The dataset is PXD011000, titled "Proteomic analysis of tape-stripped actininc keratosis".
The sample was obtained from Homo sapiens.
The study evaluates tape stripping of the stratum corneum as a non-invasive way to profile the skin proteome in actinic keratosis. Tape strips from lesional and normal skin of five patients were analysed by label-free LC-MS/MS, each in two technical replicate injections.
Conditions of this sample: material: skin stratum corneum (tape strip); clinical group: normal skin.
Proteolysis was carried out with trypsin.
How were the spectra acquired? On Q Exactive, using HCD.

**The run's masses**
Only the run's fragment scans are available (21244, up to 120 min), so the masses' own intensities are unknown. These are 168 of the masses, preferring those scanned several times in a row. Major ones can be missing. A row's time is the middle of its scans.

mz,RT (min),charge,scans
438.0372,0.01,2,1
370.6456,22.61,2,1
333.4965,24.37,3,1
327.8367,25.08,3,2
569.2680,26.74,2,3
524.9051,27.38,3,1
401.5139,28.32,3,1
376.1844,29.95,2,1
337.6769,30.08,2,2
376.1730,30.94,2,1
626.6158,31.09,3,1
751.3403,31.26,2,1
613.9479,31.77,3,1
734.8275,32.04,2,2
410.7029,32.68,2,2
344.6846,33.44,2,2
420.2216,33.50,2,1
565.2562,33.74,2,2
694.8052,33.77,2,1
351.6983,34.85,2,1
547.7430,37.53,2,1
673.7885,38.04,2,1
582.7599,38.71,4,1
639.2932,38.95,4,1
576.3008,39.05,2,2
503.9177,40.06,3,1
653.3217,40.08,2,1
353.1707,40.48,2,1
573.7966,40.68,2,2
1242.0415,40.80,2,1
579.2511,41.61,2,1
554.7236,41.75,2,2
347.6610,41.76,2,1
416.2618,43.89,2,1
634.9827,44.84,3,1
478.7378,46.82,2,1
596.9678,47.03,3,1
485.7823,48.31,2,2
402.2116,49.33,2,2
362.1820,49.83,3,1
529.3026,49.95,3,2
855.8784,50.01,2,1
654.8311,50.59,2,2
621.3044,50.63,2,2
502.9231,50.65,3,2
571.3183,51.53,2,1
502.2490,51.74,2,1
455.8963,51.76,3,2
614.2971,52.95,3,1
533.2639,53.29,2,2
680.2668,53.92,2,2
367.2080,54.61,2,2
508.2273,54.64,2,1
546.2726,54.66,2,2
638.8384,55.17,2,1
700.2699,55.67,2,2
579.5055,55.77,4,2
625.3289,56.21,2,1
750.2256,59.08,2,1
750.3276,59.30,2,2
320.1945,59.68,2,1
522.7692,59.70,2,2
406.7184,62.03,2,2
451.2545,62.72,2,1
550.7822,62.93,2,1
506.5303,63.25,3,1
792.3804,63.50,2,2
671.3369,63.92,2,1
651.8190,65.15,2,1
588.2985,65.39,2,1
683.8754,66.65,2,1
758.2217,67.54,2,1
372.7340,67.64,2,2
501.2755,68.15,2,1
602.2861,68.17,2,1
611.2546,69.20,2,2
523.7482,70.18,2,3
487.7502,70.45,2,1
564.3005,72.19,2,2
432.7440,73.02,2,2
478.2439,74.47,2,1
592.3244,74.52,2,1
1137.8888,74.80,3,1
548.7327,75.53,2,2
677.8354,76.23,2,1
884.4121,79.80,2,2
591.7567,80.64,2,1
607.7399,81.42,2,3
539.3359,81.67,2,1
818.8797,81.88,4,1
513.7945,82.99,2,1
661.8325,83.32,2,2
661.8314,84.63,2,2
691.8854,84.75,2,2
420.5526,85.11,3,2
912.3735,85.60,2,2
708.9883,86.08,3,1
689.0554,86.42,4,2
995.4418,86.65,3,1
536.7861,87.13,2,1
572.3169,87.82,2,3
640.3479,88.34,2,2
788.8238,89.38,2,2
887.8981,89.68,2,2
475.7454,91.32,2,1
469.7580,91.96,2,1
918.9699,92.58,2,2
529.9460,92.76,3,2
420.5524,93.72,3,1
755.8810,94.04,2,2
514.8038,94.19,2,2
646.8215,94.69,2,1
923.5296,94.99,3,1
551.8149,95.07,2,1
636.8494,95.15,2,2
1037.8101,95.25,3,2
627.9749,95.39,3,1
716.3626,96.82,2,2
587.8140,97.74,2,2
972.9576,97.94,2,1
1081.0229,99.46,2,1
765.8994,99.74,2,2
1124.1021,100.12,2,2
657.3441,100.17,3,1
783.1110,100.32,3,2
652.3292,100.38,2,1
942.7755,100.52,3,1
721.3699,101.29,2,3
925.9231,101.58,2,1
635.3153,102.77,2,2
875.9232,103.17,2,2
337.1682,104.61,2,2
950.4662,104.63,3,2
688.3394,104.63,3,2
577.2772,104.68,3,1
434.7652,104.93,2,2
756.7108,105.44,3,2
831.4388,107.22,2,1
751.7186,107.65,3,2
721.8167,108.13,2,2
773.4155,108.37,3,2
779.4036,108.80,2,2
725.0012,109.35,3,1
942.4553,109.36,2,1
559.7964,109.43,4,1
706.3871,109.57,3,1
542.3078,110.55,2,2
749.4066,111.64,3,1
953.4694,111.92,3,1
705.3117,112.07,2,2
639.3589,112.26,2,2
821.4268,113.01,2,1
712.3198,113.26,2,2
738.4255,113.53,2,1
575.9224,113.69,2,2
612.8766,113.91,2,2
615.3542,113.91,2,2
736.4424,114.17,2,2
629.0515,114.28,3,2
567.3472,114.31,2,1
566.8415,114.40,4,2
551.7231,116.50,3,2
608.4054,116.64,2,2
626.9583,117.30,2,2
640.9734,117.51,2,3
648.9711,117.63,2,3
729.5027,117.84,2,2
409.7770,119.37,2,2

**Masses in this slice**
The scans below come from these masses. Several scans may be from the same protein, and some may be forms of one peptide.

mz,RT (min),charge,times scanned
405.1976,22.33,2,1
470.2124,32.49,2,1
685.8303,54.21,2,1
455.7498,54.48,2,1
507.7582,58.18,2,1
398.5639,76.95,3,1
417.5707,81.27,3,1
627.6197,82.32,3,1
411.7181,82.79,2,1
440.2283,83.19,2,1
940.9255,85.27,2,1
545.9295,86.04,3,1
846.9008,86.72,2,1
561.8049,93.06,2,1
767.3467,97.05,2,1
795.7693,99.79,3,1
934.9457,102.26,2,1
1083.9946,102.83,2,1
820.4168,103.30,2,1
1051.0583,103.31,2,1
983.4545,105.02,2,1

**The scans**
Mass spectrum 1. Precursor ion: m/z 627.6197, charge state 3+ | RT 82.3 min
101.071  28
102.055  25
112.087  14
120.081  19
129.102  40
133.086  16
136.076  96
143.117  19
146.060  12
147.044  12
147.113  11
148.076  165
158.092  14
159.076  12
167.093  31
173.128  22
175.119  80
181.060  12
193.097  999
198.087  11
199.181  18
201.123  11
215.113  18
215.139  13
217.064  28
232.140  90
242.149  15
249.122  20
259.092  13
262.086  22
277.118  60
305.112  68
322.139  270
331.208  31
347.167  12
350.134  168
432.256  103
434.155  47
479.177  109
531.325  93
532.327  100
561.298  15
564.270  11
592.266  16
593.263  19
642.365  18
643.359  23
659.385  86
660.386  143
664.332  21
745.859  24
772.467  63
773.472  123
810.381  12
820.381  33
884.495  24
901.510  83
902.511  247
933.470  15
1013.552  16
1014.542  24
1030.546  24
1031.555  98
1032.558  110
Fragment ions:
175.119  y1 +R
347.167  y3 +GD
561.298  y5 +TL
820.381  y8 +GSD
933.470  y9 +L
564.270  y10 2+ +H[Carbamidomethyl]
664.332  y12 2+ +TV
745.859  y13 2+ +Y
810.381  y14 2+ +E
262.086  b2 +M[Oxidation]N
158.092  y1-NH3
198.087  b2-CH4SO
102.055  E immonium
112.087  R-NH3 immonium
136.076  Y immonium
Suggested sequence: M[Oxidation]NEYTVH[Carbamidomethyl]LGSDTLGDR
Conf.: toss-up
Other possibilities: n/a

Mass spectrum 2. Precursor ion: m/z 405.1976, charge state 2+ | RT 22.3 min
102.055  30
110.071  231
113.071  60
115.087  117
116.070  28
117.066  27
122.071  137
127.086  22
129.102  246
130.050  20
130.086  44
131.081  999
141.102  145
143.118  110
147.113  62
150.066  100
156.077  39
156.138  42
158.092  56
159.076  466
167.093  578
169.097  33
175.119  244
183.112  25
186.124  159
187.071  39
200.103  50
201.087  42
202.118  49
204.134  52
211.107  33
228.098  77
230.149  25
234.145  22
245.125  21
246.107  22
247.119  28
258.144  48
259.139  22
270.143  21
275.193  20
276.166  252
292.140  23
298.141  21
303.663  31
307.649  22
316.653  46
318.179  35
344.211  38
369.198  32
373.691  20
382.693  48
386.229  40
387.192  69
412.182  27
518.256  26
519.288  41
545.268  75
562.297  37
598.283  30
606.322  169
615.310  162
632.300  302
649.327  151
Fragment ions:
147.113  y1 +K
204.134  y2 +G
318.179  y3 +N
518.256  y5 +AE
615.310  y6 +P
292.140  b2 +[Carbamidomethyl]-HP
129.102  y1-H2O
130.086  y1-NH3
186.124  y2-H2O
598.283  y6-NH3
167.093  a1
102.055  E immonium
110.071  H immonium
Suggested sequence: [Carbamidomethyl]-HPAENGK
Conf.: toss-up
Other possibilities: H[Carbamidomethyl]PAENGK - long shot

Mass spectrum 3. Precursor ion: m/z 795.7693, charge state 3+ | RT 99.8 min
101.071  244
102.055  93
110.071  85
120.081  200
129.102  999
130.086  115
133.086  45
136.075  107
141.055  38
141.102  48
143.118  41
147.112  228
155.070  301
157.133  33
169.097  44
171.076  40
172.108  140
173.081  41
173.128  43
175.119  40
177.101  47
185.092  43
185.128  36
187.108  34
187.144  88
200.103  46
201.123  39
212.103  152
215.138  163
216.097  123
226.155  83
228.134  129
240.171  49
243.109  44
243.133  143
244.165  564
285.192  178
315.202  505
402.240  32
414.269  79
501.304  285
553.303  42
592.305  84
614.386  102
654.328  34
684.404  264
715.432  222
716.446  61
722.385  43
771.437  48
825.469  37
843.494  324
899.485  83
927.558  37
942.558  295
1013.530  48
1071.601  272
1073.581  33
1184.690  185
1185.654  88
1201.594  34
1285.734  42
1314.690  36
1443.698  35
Fragment ions:
147.112  y1 +K
244.165  y2 +P
315.202  y3 +A
414.269  y4 +V
501.304  y5 +S
614.386  y6 +L
715.432  y7 +T
843.494  y8 +Q
942.558  y9 +V
1071.601  y10 +E
1184.690  y11 +L
1285.734  y12 +T
285.192  b2 +[Carbamidomethyl]-VK
684.404  b7
771.437  b8 +S
899.485  b9 +Q
1013.530  b10 +N
1201.594  b12 +ST
1314.690  b13 +L
722.385  b14 2+ +E
130.086  y1-NH3
226.155  y2-H2O
825.469  y8-H2O
553.303  b6-H2O
592.305  b12-H2O 2+
129.102  a1
141.102  internal AP-CO
169.097  internal AP
173.128  internal LS-CO
187.108  internal SV
187.144  internal TL-CO
201.123  internal LS
215.138  internal TL
216.097  internal SQ
228.134  internal VQ
243.109  internal QN
243.133  internal LE
101.071  Q immonium
102.055  E immonium
Suggested sequence: [Carbamidomethyl]-VKGTAGLSQNSTLEVQTLSVAPK
Conf.: likely
Other possibilities: n/a

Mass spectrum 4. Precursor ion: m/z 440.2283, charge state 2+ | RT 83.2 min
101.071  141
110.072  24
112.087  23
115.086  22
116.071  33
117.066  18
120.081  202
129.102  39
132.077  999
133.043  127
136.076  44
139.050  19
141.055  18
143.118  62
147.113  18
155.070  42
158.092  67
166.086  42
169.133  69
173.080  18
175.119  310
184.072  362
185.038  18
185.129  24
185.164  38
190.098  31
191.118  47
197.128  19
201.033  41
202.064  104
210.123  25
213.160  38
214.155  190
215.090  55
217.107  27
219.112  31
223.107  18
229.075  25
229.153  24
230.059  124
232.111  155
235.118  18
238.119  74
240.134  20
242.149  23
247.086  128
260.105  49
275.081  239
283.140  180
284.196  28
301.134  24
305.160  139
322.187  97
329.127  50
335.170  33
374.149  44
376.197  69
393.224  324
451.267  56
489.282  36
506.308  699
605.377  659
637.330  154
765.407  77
Fragment ions:
175.119  y1 +R
322.187  y2 +F
393.224  y3 +A
506.308  y4 +L
605.377  y5 +V
765.407  y6 +C[Carbamidomethyl]
275.081  b2 +[Carbamidomethyl]-GC[Carbamidomethyl]
374.149  b3 +V
158.092  y1-NH3
305.160  y2-NH3
376.197  y3-NH3
489.282  y4-NH3
247.086  a2
185.129  internal LA
185.164  internal VL-CO
191.118  internal AF-CO
213.160  internal VL
219.112  internal AF
232.111  internal C[Carbamidomethyl]V-CO
260.105  internal C[Carbamidomethyl]V
284.196  internal VLA
112.087  R-NH3 immonium
120.081  F immonium
133.043  C(cam) immonium
Suggested sequence: [Carbamidomethyl]-GC[Carbamidomethyl]VLAFR
Conf.: very likely
Other possibilities: n/a

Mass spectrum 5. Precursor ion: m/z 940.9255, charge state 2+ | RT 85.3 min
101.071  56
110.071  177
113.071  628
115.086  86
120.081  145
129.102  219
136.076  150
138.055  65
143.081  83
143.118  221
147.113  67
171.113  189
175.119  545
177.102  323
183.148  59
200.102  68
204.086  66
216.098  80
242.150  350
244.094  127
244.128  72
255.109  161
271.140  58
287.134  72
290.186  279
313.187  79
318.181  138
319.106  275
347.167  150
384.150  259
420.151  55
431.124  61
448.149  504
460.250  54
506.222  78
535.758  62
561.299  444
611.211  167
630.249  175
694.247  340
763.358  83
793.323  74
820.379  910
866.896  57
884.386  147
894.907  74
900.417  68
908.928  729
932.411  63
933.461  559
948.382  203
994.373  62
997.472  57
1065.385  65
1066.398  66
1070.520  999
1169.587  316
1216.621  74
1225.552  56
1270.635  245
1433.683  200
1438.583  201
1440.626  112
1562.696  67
Fragment ions:
175.119  y1 +R
347.167  y3 +GD
460.250  y4 +L
561.299  y5 +T
763.358  y7 +SD
820.379  y8 +G
933.461  y9 +L
1070.520  y10 +H
535.758  y10 2+
1169.587  y11 +V
1270.635  y12 +T
319.106  b2 +[Carbamidomethyl]-M[Oxidation]N
448.149  b3 +E
611.211  b4 +Y
948.382  b7 +TVH
255.109  b2-CH4SO
384.150  b3-CH4SO
431.124  b3-NH3
694.247  b5-H2O
793.323  b6-H2O
884.386  b7-CH4SO
997.472  b8-CH4SO
420.151  a3
908.928  parent-CH4SO 2+
932.411  parent-NH3 2+
143.118  internal LG-CO
171.113  internal LG
216.098  internal NE-CO
244.094  internal NE
110.071  H immonium
136.076  Y immonium
Suggested sequence: [Carbamidomethyl]-M[Oxidation]NEYTVHLGSDTLGDR
Conf.: likely
Other possibilities: n/a

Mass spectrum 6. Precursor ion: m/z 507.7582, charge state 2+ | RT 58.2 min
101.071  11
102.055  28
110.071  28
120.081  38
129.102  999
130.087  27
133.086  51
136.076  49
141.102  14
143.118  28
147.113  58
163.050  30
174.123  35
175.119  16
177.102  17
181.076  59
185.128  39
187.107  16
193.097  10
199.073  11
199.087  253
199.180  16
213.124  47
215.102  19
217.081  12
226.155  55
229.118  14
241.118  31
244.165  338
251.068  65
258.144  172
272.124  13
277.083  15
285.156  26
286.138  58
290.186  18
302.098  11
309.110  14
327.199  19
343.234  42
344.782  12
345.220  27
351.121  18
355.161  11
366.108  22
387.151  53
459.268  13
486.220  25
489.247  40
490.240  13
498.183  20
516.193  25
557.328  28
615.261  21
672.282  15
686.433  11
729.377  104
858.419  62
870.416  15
Fragment ions:
147.113  y1 +K
244.165  y2 +P
343.234  y3 +V
557.328  y5 +VD
729.377  y7 +GD
858.419  y8 +E
286.138  b2 +[Carbamidomethyl]-VE
672.282  b6
130.087  y1-NH3
226.155  y2-H2O
129.102  a1
258.144  a2
187.107  internal DV-CO
215.102  internal DV
272.124  internal GDV
302.098  internal EGD
387.151  internal GDVD
102.055  E immonium
Suggested sequence: [Carbamidomethyl]-VEGDVDVPK
Conf.: likely
Other possibilities: n/a

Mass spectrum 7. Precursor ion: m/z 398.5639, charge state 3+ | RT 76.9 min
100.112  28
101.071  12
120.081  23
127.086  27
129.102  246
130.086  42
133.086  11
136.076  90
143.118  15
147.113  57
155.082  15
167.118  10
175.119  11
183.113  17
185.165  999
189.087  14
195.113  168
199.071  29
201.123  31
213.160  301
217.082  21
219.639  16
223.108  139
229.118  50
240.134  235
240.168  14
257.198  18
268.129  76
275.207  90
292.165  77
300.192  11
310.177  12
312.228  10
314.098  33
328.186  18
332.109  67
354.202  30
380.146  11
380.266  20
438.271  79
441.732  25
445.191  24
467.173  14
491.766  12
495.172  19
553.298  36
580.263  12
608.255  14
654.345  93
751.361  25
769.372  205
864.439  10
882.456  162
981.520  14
Fragment ions:
147.113  y1 +K
275.207  y2 +K
438.271  y3 +Y
219.639  y3 2+
553.298  y4 +D
654.345  y5 +T
769.372  y6 +D
882.456  y7 +L
441.732  y7 2+
981.520  y8 +V
213.160  b2 +VL
312.228  b3 +V
129.102  y1-H2O
130.086  y1-NH3
257.198  y2-H2O
751.361  y6-H2O
864.439  y7-H2O
185.165  a2
189.087  internal DT-CO
199.071  internal DT-H2O
201.123  internal LD-CO
217.082  internal DT
229.118  internal LD
292.165  internal YK
314.098  internal DTD-H2O
328.186  internal VLD
332.109  internal DTD
380.146  internal TDY
445.191  internal LDTD
495.172  internal DTDY
136.076  Y immonium
Suggested sequence: VLVLDTDYKK
Conf.: near certain
Other possibilities: n/a

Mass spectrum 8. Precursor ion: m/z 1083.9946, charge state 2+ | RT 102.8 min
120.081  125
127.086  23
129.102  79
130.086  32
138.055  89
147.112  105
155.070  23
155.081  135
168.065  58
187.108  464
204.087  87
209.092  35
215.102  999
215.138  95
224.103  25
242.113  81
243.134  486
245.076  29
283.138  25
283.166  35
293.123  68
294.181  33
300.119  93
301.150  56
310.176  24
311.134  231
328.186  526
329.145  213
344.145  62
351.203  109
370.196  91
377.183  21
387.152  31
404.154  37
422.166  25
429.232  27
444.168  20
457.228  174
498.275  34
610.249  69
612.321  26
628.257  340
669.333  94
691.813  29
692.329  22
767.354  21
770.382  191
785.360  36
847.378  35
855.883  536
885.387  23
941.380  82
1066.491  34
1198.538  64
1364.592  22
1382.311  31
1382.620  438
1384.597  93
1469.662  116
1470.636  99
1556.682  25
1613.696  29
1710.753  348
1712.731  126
Fragment ions:
147.112  y1 +K
294.181  y2 +F
351.203  y3 +G
498.275  y4 +F
612.321  y5 +N
669.333  y6 +G
770.382  y7 +T
1198.538  y11
1382.620  y13 +PS
691.813  y13 2+
1469.662  y14 +S
1556.682  y15 +S
1613.696  y16 +G
1710.753  y17 +P
855.883  y17 2+
215.102  b2 +DV
328.186  b3 +L
457.228  b4 +E
785.360  b8
129.102  y1-H2O
130.086  y1-NH3
1066.491  y10-NH3
847.378  y17-NH3 2+
310.176  b3-H2O
767.354  b8-H2O
187.108  a2
429.232  a4
127.086  internal PG-CO
155.081  internal PG
215.138  internal LE-CO
224.103  internal PGS-H2O
242.113  internal PGS
243.134  internal LE
300.119  internal PSD
329.145  internal PGSS
387.152  internal SPSD
120.081  F immonium
Suggested sequence: DVLEPGSSPSDPTDTGNFGFK
Conf.: near certain
Other possibilities: n/a

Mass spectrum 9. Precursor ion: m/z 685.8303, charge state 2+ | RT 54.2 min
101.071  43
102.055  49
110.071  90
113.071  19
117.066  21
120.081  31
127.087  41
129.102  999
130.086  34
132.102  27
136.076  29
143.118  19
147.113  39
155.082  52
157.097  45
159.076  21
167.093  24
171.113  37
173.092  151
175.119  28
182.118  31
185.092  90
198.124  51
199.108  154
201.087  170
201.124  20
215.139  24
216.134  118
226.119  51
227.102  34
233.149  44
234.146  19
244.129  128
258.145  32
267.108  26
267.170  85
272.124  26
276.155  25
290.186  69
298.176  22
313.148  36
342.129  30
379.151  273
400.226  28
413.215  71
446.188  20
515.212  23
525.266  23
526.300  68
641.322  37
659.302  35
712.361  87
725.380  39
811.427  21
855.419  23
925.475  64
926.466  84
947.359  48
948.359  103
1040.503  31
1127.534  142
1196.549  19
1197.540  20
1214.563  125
Fragment ions:
147.113  y1 +K
276.155  y2 +E
413.215  y3 +H
526.300  y4 +L
641.322  y5 +D
712.361  y6 +A
811.427  y7 +V
925.475  y8 +N
1040.503  y9 +D
1127.534  y10 +S
1214.563  y11 +S
157.097  b1 +[Carbamidomethyl]-V
244.129  b2 +S
446.188  b4 +SD
659.302  b6 +NV
130.086  y1-NH3
258.145  y2-H2O
1196.549  y11-H2O
1197.540  y11-NH3
226.119  b2-H2O
313.148  b3-H2O
129.102  a1
216.134  a2
143.118  internal VA-CO
171.113  internal VA
267.108  internal HE
102.055  E immonium
110.071  H immonium
Suggested sequence: [Carbamidomethyl]-VSSDNVADLHEK
Conf.: likely
Other possibilities: n/a

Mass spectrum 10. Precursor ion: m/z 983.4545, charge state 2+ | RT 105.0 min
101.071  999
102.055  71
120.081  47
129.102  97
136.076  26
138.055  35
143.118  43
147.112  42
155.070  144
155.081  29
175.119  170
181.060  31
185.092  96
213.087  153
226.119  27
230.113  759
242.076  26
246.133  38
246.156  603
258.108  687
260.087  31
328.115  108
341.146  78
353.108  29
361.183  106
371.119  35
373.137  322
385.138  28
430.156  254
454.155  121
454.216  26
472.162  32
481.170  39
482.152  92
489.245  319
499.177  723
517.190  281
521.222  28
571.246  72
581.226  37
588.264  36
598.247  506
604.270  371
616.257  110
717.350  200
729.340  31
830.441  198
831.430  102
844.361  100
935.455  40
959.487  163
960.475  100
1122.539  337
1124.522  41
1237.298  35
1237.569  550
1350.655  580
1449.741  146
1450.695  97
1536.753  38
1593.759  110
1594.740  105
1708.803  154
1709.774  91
Fragment ions:
175.119  y1 +R
246.156  y2 +A
361.183  y3 +D
489.245  y4 +Q
604.270  y5 +D
717.350  y6 +I
830.441  y7 +L
959.487  y8 +E
1122.539  y9 +Y
1237.569  y10 +D
1350.655  y11 +I
1536.753  y13 +SV
1708.803  y15 +DG
258.108  b2 +[Carbamidomethyl]-AE
373.137  b3 +D
430.156  b4 +G
517.190  b5 +S
616.257  b6 +V
729.340  b7 +I
844.361  b8 +D
499.177  b5-H2O
598.247  b6-H2O
101.071  a1
230.113  a2
588.264  a6
242.076  internal DGS-H2O
260.087  internal DGS
521.222  internal IDYE
102.055  E immonium
136.076  Y immonium
Suggested sequence: [Carbamidomethyl]-AEDGSVIDYELIDQDAR
Conf.: likely
Other possibilities: n/a

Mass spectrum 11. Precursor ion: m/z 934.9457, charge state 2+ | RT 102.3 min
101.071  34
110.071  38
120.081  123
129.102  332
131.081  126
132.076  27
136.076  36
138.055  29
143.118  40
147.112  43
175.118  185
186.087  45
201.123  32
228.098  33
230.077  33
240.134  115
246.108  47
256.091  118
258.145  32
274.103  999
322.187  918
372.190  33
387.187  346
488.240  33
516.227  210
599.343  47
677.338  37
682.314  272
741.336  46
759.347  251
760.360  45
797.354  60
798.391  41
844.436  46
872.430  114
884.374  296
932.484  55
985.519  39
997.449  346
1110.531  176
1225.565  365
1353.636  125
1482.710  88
Fragment ions:
175.118  y1 +R
322.187  y2 +F
682.314  y6
797.354  y7 +D
884.374  y8 +S
997.449  y9 +I
1110.531  y10 +I
1225.565  y11 +D
677.338  y12 2+ +K
1482.710  y13 +E
798.391  y14 2+ +L
274.103  b2 +[Carbamidomethyl]-TD
387.187  b3 +L
516.227  b4 +E
759.347  b6 +KD
872.430  b7 +I
985.519  b8 +I
256.091  b2-H2O
741.336  b6-H2O
131.081  a1
246.108  a2
844.436  a7
201.123  internal IS
240.134  internal EK-H2O
258.145  internal EK
120.081  F immonium
Suggested sequence: [Carbamidomethyl]-TDLEKDIISDTSGDFR
Conf.: likely
Other possibilities: n/a

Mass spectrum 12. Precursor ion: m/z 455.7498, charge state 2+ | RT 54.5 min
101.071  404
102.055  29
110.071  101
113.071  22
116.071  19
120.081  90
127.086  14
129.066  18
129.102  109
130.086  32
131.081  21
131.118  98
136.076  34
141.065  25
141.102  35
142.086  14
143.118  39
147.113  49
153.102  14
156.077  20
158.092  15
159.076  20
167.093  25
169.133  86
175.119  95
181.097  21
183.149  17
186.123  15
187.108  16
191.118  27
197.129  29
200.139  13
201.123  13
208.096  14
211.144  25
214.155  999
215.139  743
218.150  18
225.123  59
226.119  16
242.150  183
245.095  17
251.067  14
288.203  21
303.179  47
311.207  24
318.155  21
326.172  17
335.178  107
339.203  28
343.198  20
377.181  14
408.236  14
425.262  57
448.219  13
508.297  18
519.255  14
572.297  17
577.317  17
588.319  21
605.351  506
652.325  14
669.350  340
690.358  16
Fragment ions:
175.119  y1 +R
288.203  y2 +I
425.262  y3 +H
572.297  y4 +M[Oxidation]
669.350  y5 +P
335.178  y5 2+
129.066  b1 +[Carbamidomethyl]-A
242.150  b2 +L
339.203  b3 +P
158.092  y1-NH3
408.236  y3-NH3
508.297  y4-CH4SO
605.351  y5-CH4SO
652.325  y5-NH3
303.179  y5-CH4SO 2+
101.071  a1
214.155  a2
311.207  a3
183.149  internal LP-CO
211.144  internal LP
245.095  internal PM[Oxidation]
110.071  H immonium
Suggested sequence: [Carbamidomethyl]-ALPM[Oxidation]HIR
Conf.: likely
Other possibilities: n/a

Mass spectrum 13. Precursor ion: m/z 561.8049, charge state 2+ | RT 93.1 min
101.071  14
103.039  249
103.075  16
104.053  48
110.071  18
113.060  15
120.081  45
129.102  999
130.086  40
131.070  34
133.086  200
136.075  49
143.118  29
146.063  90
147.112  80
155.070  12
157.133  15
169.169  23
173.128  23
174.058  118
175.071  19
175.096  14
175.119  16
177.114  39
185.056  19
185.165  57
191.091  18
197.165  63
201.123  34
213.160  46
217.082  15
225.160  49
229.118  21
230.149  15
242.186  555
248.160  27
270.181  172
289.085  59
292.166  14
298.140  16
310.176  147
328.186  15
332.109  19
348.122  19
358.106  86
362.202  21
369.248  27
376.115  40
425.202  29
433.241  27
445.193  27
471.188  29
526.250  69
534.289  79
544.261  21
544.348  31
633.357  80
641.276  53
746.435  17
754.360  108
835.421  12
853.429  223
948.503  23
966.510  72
Fragment ions:
147.112  y1 +K
310.176  y2 +Y
425.202  y3 +D
526.250  y4 +T
641.276  y5 +D
754.360  y6 +L
853.429  y7 +V
966.510  y8 +L
270.181  b2 +[Carbamidomethyl]-VL
369.248  b3 +V
130.086  y1-NH3
292.166  y2-H2O
835.421  y7-H2O
948.503  y8-H2O
129.102  a1
242.186  a2
185.165  internal LV-CO
201.123  internal LD-CO
213.160  internal LV
217.082  internal DT
229.118  internal LD
328.186  internal VLD
332.109  internal DTD
445.193  internal LDTD
136.075  Y immonium
Suggested sequence: [Carbamidomethyl]-VLVLDTDYK
Conf.: very likely
Other possibilities: n/a

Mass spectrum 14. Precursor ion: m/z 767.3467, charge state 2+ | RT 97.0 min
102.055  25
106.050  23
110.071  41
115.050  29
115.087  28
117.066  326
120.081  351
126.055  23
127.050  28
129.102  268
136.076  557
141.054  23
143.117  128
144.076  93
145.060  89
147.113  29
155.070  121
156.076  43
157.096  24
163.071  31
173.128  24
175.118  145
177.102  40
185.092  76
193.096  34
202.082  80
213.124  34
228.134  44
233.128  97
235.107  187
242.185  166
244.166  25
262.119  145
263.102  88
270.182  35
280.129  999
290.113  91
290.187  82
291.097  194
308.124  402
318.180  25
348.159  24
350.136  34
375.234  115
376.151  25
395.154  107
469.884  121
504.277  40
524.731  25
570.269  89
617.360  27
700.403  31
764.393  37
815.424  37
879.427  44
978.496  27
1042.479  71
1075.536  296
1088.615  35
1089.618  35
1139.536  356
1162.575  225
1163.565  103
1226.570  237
Fragment ions:
175.118  y1 +R
375.234  y3 +SI
504.277  y4 +E
617.360  y5 +L
764.393  y6 +M[Oxidation]
879.427  y7 +D
1042.479  y8 +Y
1139.536  y9 +P
570.269  y9 2+
1226.570  y10 +S
145.060  b1 +[Carbamidomethyl]-S
308.124  b2 +Y
395.154  b3 +S
815.424  y7-CH4SO
1075.536  y9-CH4SO
1162.575  y10-CH4SO
290.113  b2-H2O
117.066  a1
280.129  a2
157.096  internal SP-CO
185.092  internal SP
376.151  internal PYD
102.055  E immonium
136.076  Y immonium
Suggested sequence: [Carbamidomethyl]-SYSPYDM[Oxidation]LESIR
Conf.: likely
Other possibilities: n/a

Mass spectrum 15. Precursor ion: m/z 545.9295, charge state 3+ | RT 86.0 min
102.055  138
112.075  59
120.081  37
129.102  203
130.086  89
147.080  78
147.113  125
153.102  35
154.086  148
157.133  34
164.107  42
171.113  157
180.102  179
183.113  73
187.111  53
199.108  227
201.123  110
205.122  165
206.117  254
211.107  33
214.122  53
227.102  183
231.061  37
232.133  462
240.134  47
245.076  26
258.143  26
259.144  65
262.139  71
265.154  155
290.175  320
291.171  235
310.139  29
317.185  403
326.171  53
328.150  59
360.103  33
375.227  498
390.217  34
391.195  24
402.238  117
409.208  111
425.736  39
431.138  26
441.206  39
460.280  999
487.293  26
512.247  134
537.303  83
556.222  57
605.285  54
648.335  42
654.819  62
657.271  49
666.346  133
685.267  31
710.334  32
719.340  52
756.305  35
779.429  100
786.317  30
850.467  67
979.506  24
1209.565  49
Fragment ions:
147.113  y1 +K
262.139  y2 +D
409.208  y3 +F
537.303  y4 +K
666.346  y5 +E
779.429  y6 +L
390.217  y6 2+
850.467  y7 +A
425.736  y7 2+
979.506  y8 +E
1209.565  y10 +DD
605.285  y10 2+
654.819  y11 2+ +V
719.340  y12 2+ +E
512.247  y13 3+ +P
199.108  b2 +TP
328.150  b3 +E
657.271  b6 +VDD
786.317  b7 +E
129.102  y1-H2O
130.086  y1-NH3
391.195  y3-H2O
648.335  y5-H2O
710.334  y12-H2O 2+
310.139  b3-H2O
171.113  a2
326.171  internal PEV
360.103  internal DDE
431.138  internal DDEA
556.222  internal PEVDD
685.267  internal PEVDDE
102.055  E immonium
120.081  F immonium
Suggested sequence: TPEVDDEALEKFDK
Conf.: near certain
Other possibilities: n/a

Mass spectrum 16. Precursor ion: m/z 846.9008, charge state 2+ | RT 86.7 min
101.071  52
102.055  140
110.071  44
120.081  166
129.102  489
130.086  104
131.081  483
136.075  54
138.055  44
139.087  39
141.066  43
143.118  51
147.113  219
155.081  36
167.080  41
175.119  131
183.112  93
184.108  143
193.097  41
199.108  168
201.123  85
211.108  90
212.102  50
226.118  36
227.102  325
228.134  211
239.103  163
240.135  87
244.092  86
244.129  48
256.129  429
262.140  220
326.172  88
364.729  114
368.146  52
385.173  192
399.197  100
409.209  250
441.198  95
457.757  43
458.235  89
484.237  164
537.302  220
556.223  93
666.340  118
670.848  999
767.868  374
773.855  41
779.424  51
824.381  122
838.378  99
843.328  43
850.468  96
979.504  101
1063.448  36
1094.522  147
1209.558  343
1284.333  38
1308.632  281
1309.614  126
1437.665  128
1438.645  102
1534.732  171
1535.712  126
Relative to scan 15, this peptide measures about 57.02 Da heavier. Shared peaks include scan 15's y2, y3, y4, y5, y6, y7, y8 and y10. Moved by the same mass: scan 15's b2 to 256.129, b3 to 385.173, b7 to 843.328.
Fragment ions:
147.113  y1 +K
262.140  y2 +D
409.209  y3 +F
537.302  y4 +K
666.340  y5 +E
779.424  y6 +L
850.468  y7 +A
979.504  y8 +E
1094.522  y9 +D
1209.558  y10 +D
1308.632  y11 +V
1437.665  y12 +E
1534.732  y13 +P
767.868  y13 2+
256.129  b2 +[Carbamidomethyl]-TP
385.173  b3 +E
484.237  b4 +V
843.328  b7 +DDE
773.855  b13 2+
129.102  y1-H2O
130.086  y1-NH3
244.129  y2-H2O
131.081  a1
228.134  a2
838.378  parent-NH3 2+
199.108  internal PE-CO
227.102  internal PE
326.172  internal PEV
441.198  internal PEVD
556.223  internal PEVDD
102.055  E immonium
120.081  F immonium
Suggested sequence: [Carbamidomethyl]-TPEVDDEALEKFDK
Conf.: likely
Other possibilities: n/a

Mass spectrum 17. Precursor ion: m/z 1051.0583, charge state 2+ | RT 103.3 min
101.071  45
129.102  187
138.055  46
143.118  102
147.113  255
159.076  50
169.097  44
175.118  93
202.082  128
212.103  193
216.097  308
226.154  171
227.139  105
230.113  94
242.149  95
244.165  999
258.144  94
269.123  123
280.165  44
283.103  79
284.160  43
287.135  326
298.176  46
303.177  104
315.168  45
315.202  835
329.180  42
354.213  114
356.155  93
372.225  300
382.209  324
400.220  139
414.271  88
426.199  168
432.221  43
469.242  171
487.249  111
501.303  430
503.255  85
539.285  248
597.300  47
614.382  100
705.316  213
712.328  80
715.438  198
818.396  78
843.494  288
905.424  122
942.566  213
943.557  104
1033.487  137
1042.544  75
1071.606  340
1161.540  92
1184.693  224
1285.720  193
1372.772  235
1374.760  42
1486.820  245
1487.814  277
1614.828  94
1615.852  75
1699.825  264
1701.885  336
Fragment ions:
147.113  y1 +K
244.165  y2 +P
315.202  y3 +A
414.271  y4 +V
501.303  y5 +S
614.382  y6 +L
715.438  y7 +T
843.494  y8 +Q
942.566  y9 +V
1071.606  y10 +E
1184.693  y11 +L
1285.720  y12 +T
1372.772  y13 +S
1486.820  y14 +N
1701.885  y16 +SQ
159.076  b2 +GT
230.113  b3 +A
287.135  b4 +G
400.220  b5 +L
487.249  b6 +S
129.102  y1-H2O
226.154  y2-H2O
227.139  y2-NH3
298.176  y3-NH3
212.103  b3-H2O
269.123  b4-H2O
382.209  b5-H2O
469.242  b6-H2O
597.300  b7-H2O
712.328  b8-NH3
372.225  a5
1042.544  parent-NH3 2+
169.097  internal AP
202.082  internal NS
216.097  internal SQ
242.149  internal AGL
258.144  internal GLS
329.180  internal LSQ
101.071  Q immonium
1487.814  y14 iso1
Suggested sequence: GTAGLSQNSTLEVQTLSVAPK
Conf.: near certain
Other possibilities: n/a

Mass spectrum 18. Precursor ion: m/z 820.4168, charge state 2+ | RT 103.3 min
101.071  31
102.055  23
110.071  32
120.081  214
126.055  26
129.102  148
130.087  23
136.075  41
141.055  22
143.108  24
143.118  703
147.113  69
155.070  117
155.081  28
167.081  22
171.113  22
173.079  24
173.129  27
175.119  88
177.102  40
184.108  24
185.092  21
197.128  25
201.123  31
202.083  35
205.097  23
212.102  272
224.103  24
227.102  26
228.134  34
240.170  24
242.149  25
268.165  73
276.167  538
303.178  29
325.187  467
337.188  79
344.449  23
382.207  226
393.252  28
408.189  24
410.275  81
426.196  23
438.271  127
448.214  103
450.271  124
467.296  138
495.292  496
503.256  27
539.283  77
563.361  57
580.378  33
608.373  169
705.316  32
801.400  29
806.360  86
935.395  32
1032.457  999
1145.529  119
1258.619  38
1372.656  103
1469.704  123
Fragment ions:
175.119  y1 +R
276.167  y2 +T
448.214  y4 +GD
806.360  y8
935.395  y9 +E
1032.457  y10 +P
1145.529  y11 +L
1258.619  y12 +L
1372.656  y13 +N
1469.704  y14 +P
171.113  b1 +[Carbamidomethyl]-I
268.165  b2 +P
382.207  b3 +N
495.292  b4 +L
608.373  b5 +L
143.118  a1
240.170  a2
467.296  a4
580.378  a5
184.108  internal PN-CO
212.102  internal PN
227.102  internal PE
228.134  internal NL
325.187  internal PNL
438.271  internal PNLL
102.055  E immonium
Suggested sequence: [Carbamidomethyl]-IPNLLPEGSVDGDTR
Conf.: very likely
Other possibilities: n/a

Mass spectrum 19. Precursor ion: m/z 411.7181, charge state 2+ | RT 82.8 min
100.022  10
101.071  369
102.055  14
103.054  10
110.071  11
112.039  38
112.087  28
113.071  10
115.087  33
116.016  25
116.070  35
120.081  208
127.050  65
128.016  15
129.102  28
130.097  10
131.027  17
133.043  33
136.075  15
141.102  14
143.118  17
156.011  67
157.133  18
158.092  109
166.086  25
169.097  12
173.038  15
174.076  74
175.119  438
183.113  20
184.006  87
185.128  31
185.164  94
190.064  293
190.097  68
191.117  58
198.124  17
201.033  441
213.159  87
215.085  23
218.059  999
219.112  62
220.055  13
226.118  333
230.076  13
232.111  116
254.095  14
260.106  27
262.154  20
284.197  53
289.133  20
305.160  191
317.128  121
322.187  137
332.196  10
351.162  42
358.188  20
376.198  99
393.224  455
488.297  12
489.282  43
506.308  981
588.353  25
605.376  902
Against scan 4, this peptide measures about 57.02 Da lighter. The peaks in common include that scan's y1, y2, y3, y4 and y5. Moved by the same mass: that scan's b2 to 218.059, b3 to 317.128.
Fragment ions:
175.119  y1 +R
322.187  y2 +F
393.224  y3 +A
506.308  y4 +L
605.376  y5 +V
218.059  b2 +GC[Carbamidomethyl]
317.128  b3 +V
158.092  y1-NH3
305.160  y2-NH3
376.198  y3-NH3
488.297  y4-H2O
489.282  y4-NH3
588.353  y5-NH3
190.064  a2
289.133  a3
157.133  internal LA-CO
185.128  internal LA
185.164  internal VL-CO
191.117  internal AF-CO
213.159  internal VL
219.112  internal AF
232.111  internal C[Carbamidomethyl]V-CO
260.106  internal C[Carbamidomethyl]V
284.197  internal VLA
332.196  internal LAF
112.087  R-NH3 immonium
120.081  F immonium
133.043  C(cam) immonium
Suggested sequence: GC[Carbamidomethyl]VLAFR
Conf.: near certain
Other possibilities: n/a

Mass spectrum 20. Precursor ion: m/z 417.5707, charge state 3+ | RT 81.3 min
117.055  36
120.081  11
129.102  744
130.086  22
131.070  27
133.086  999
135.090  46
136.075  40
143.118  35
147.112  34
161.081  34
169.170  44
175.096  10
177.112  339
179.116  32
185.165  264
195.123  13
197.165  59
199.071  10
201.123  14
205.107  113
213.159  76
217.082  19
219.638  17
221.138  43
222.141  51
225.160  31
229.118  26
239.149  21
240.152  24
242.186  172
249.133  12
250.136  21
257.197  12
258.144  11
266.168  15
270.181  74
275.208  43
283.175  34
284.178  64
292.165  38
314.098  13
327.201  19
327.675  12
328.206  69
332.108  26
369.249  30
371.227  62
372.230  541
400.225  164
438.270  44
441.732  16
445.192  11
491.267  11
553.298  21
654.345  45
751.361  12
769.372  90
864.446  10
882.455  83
Against scan 7, this peptide measures about 57.02 Da heavier. Recurring here: scan 7's y2, y3, y3 2+, y4, y5, y6, y7 and y7 2+. Shifted by that mass: scan 7's b2 to 270.181, b3 to 369.249.
Fragment ions:
147.112  y1 +K
275.208  y2 +K
438.270  y3 +Y
219.638  y3 2+
553.298  y4 +D
654.345  y5 +T
327.675  y5 2+
769.372  y6 +D
882.455  y7 +L
441.732  y7 2+
491.267  y8 2+ +V
270.181  b2 +[Carbamidomethyl]-VL
369.249  b3 +V
130.086  y1-NH3
257.197  y2-H2O
751.361  y6-H2O
864.446  y7-H2O
129.102  a1
242.186  a2
314.098  internal DTD-H2O
332.108  internal DTD
445.192  internal LDTD
136.075  Y immonium
Suggested sequence: [Carbamidomethyl]-VLVLDTDYKK
Conf.: likely
Other possibilities: n/a

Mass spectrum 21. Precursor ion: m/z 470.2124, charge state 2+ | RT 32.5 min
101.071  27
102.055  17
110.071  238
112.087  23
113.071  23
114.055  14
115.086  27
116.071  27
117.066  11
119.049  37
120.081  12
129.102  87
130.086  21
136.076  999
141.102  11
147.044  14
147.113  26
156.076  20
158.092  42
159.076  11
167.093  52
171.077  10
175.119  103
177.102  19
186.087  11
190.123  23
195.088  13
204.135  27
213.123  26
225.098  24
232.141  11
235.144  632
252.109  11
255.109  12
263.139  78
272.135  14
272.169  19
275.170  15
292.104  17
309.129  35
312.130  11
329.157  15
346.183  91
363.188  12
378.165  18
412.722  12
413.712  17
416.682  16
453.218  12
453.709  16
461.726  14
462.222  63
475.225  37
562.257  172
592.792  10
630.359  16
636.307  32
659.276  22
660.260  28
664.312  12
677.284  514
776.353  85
Fragment ions:
175.119  y1 +R
346.183  y3 +GN
475.225  y4 +E
562.257  y5 +S
677.284  y6 +D
776.353  y7 +V
263.139  b2 +YV
378.165  b3 +D
158.092  y1-NH3
272.135  y2-NH3
329.157  y3-NH3
659.276  y6-H2O
660.260  y6-NH3
235.144  a2
102.055  E immonium
112.087  R-NH3 immonium
136.076  Y immonium
Suggested sequence: YVDSEGNR
Conf.: near certain
Other possibilities: n/a

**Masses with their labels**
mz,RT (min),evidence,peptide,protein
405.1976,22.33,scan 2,[Carbamidomethyl]-HPAENGK (uncertain),"B2M, if the peptide is right"
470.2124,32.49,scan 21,YVDSEGNR,PSMB5
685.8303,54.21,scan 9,[Carbamidomethyl]-VSSDNVADLHEK (uncertain),"PSMB5, if the peptide is right"
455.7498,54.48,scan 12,[Carbamidomethyl]-ALPM[Oxidation]HIR (uncertain),"LGB of Bos taurus, a contaminant, if the peptide is right"
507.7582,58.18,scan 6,[Carbamidomethyl]-VEGDVDVPK (uncertain),"GSDMA, if the peptide is right"
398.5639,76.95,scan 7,VLVLDTDYKK,"LGB of Bos taurus, a contaminant"
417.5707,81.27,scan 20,[Carbamidomethyl]-VLVLDTDYKK (uncertain),"LGB of Bos taurus, a contaminant, if the peptide is right"
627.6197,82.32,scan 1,M[Oxidation]NEYTVH[Carbamidomethyl]LGSDTLGDR (only a guess),"KLK7, if the peptide is right"
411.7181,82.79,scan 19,GC[Carbamidomethyl]VLAFR,GSDMA
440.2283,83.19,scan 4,[Carbamidomethyl]-GC[Carbamidomethyl]VLAFR,GSDMA
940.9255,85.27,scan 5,[Carbamidomethyl]-M[Oxidation]NEYTVHLGSDTLGDR (uncertain),"KLK7, if the peptide is right"
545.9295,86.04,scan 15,TPEVDDEALEKFDK,"LGB of Bos taurus, a contaminant"
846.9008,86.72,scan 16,[Carbamidomethyl]-TPEVDDEALEKFDK (uncertain),"LGB of Bos taurus, a contaminant, if the peptide is right"
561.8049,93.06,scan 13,[Carbamidomethyl]-VLVLDTDYK,"LGB of Bos taurus, a contaminant"
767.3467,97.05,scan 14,[Carbamidomethyl]-SYSPYDM[Oxidation]LESIR (uncertain),"ANXA2 (or a close relative), if the peptide is right"
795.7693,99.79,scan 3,[Carbamidomethyl]-VKGTAGLSQNSTLEVQTLSVAPK (uncertain),"GSDMA, if the peptide is right"
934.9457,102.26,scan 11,[Carbamidomethyl]-TDLEKDIISDTSGDFR (uncertain),"ANXA2 (or a close relative), if the peptide is right"
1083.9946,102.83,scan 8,DVLEPGSSPSDPTDTGNFGFK,GSDMA
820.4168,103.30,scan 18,[Carbamidomethyl]-IPNLLPEGSVDGDTR,SERPINB2
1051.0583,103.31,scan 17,GTAGLSQNSTLEVQTLSVAPK,GSDMA
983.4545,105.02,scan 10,[Carbamidomethyl]-AEDGSVIDYELIDQDAR (uncertain),"ANXA2, if the peptide is right"

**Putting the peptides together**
- Scans 4, 8, 17 and 19: 3 peptides of Gasdermin-A (GSDMA, Q96QA5). These scans cover residues 62-82, 103-123 and 200-206 of its 445 residues. Scans 3 and 6 may belong here too.
- Scans 7, 13 and 15: 3 peptides of Beta-lactoglobulin (LGB, P02754, Bos taurus), a common contaminant. These scans cover residues 108-117 and 141-154 of its 178 residues. Scans 12, 16 and 20 may belong here too.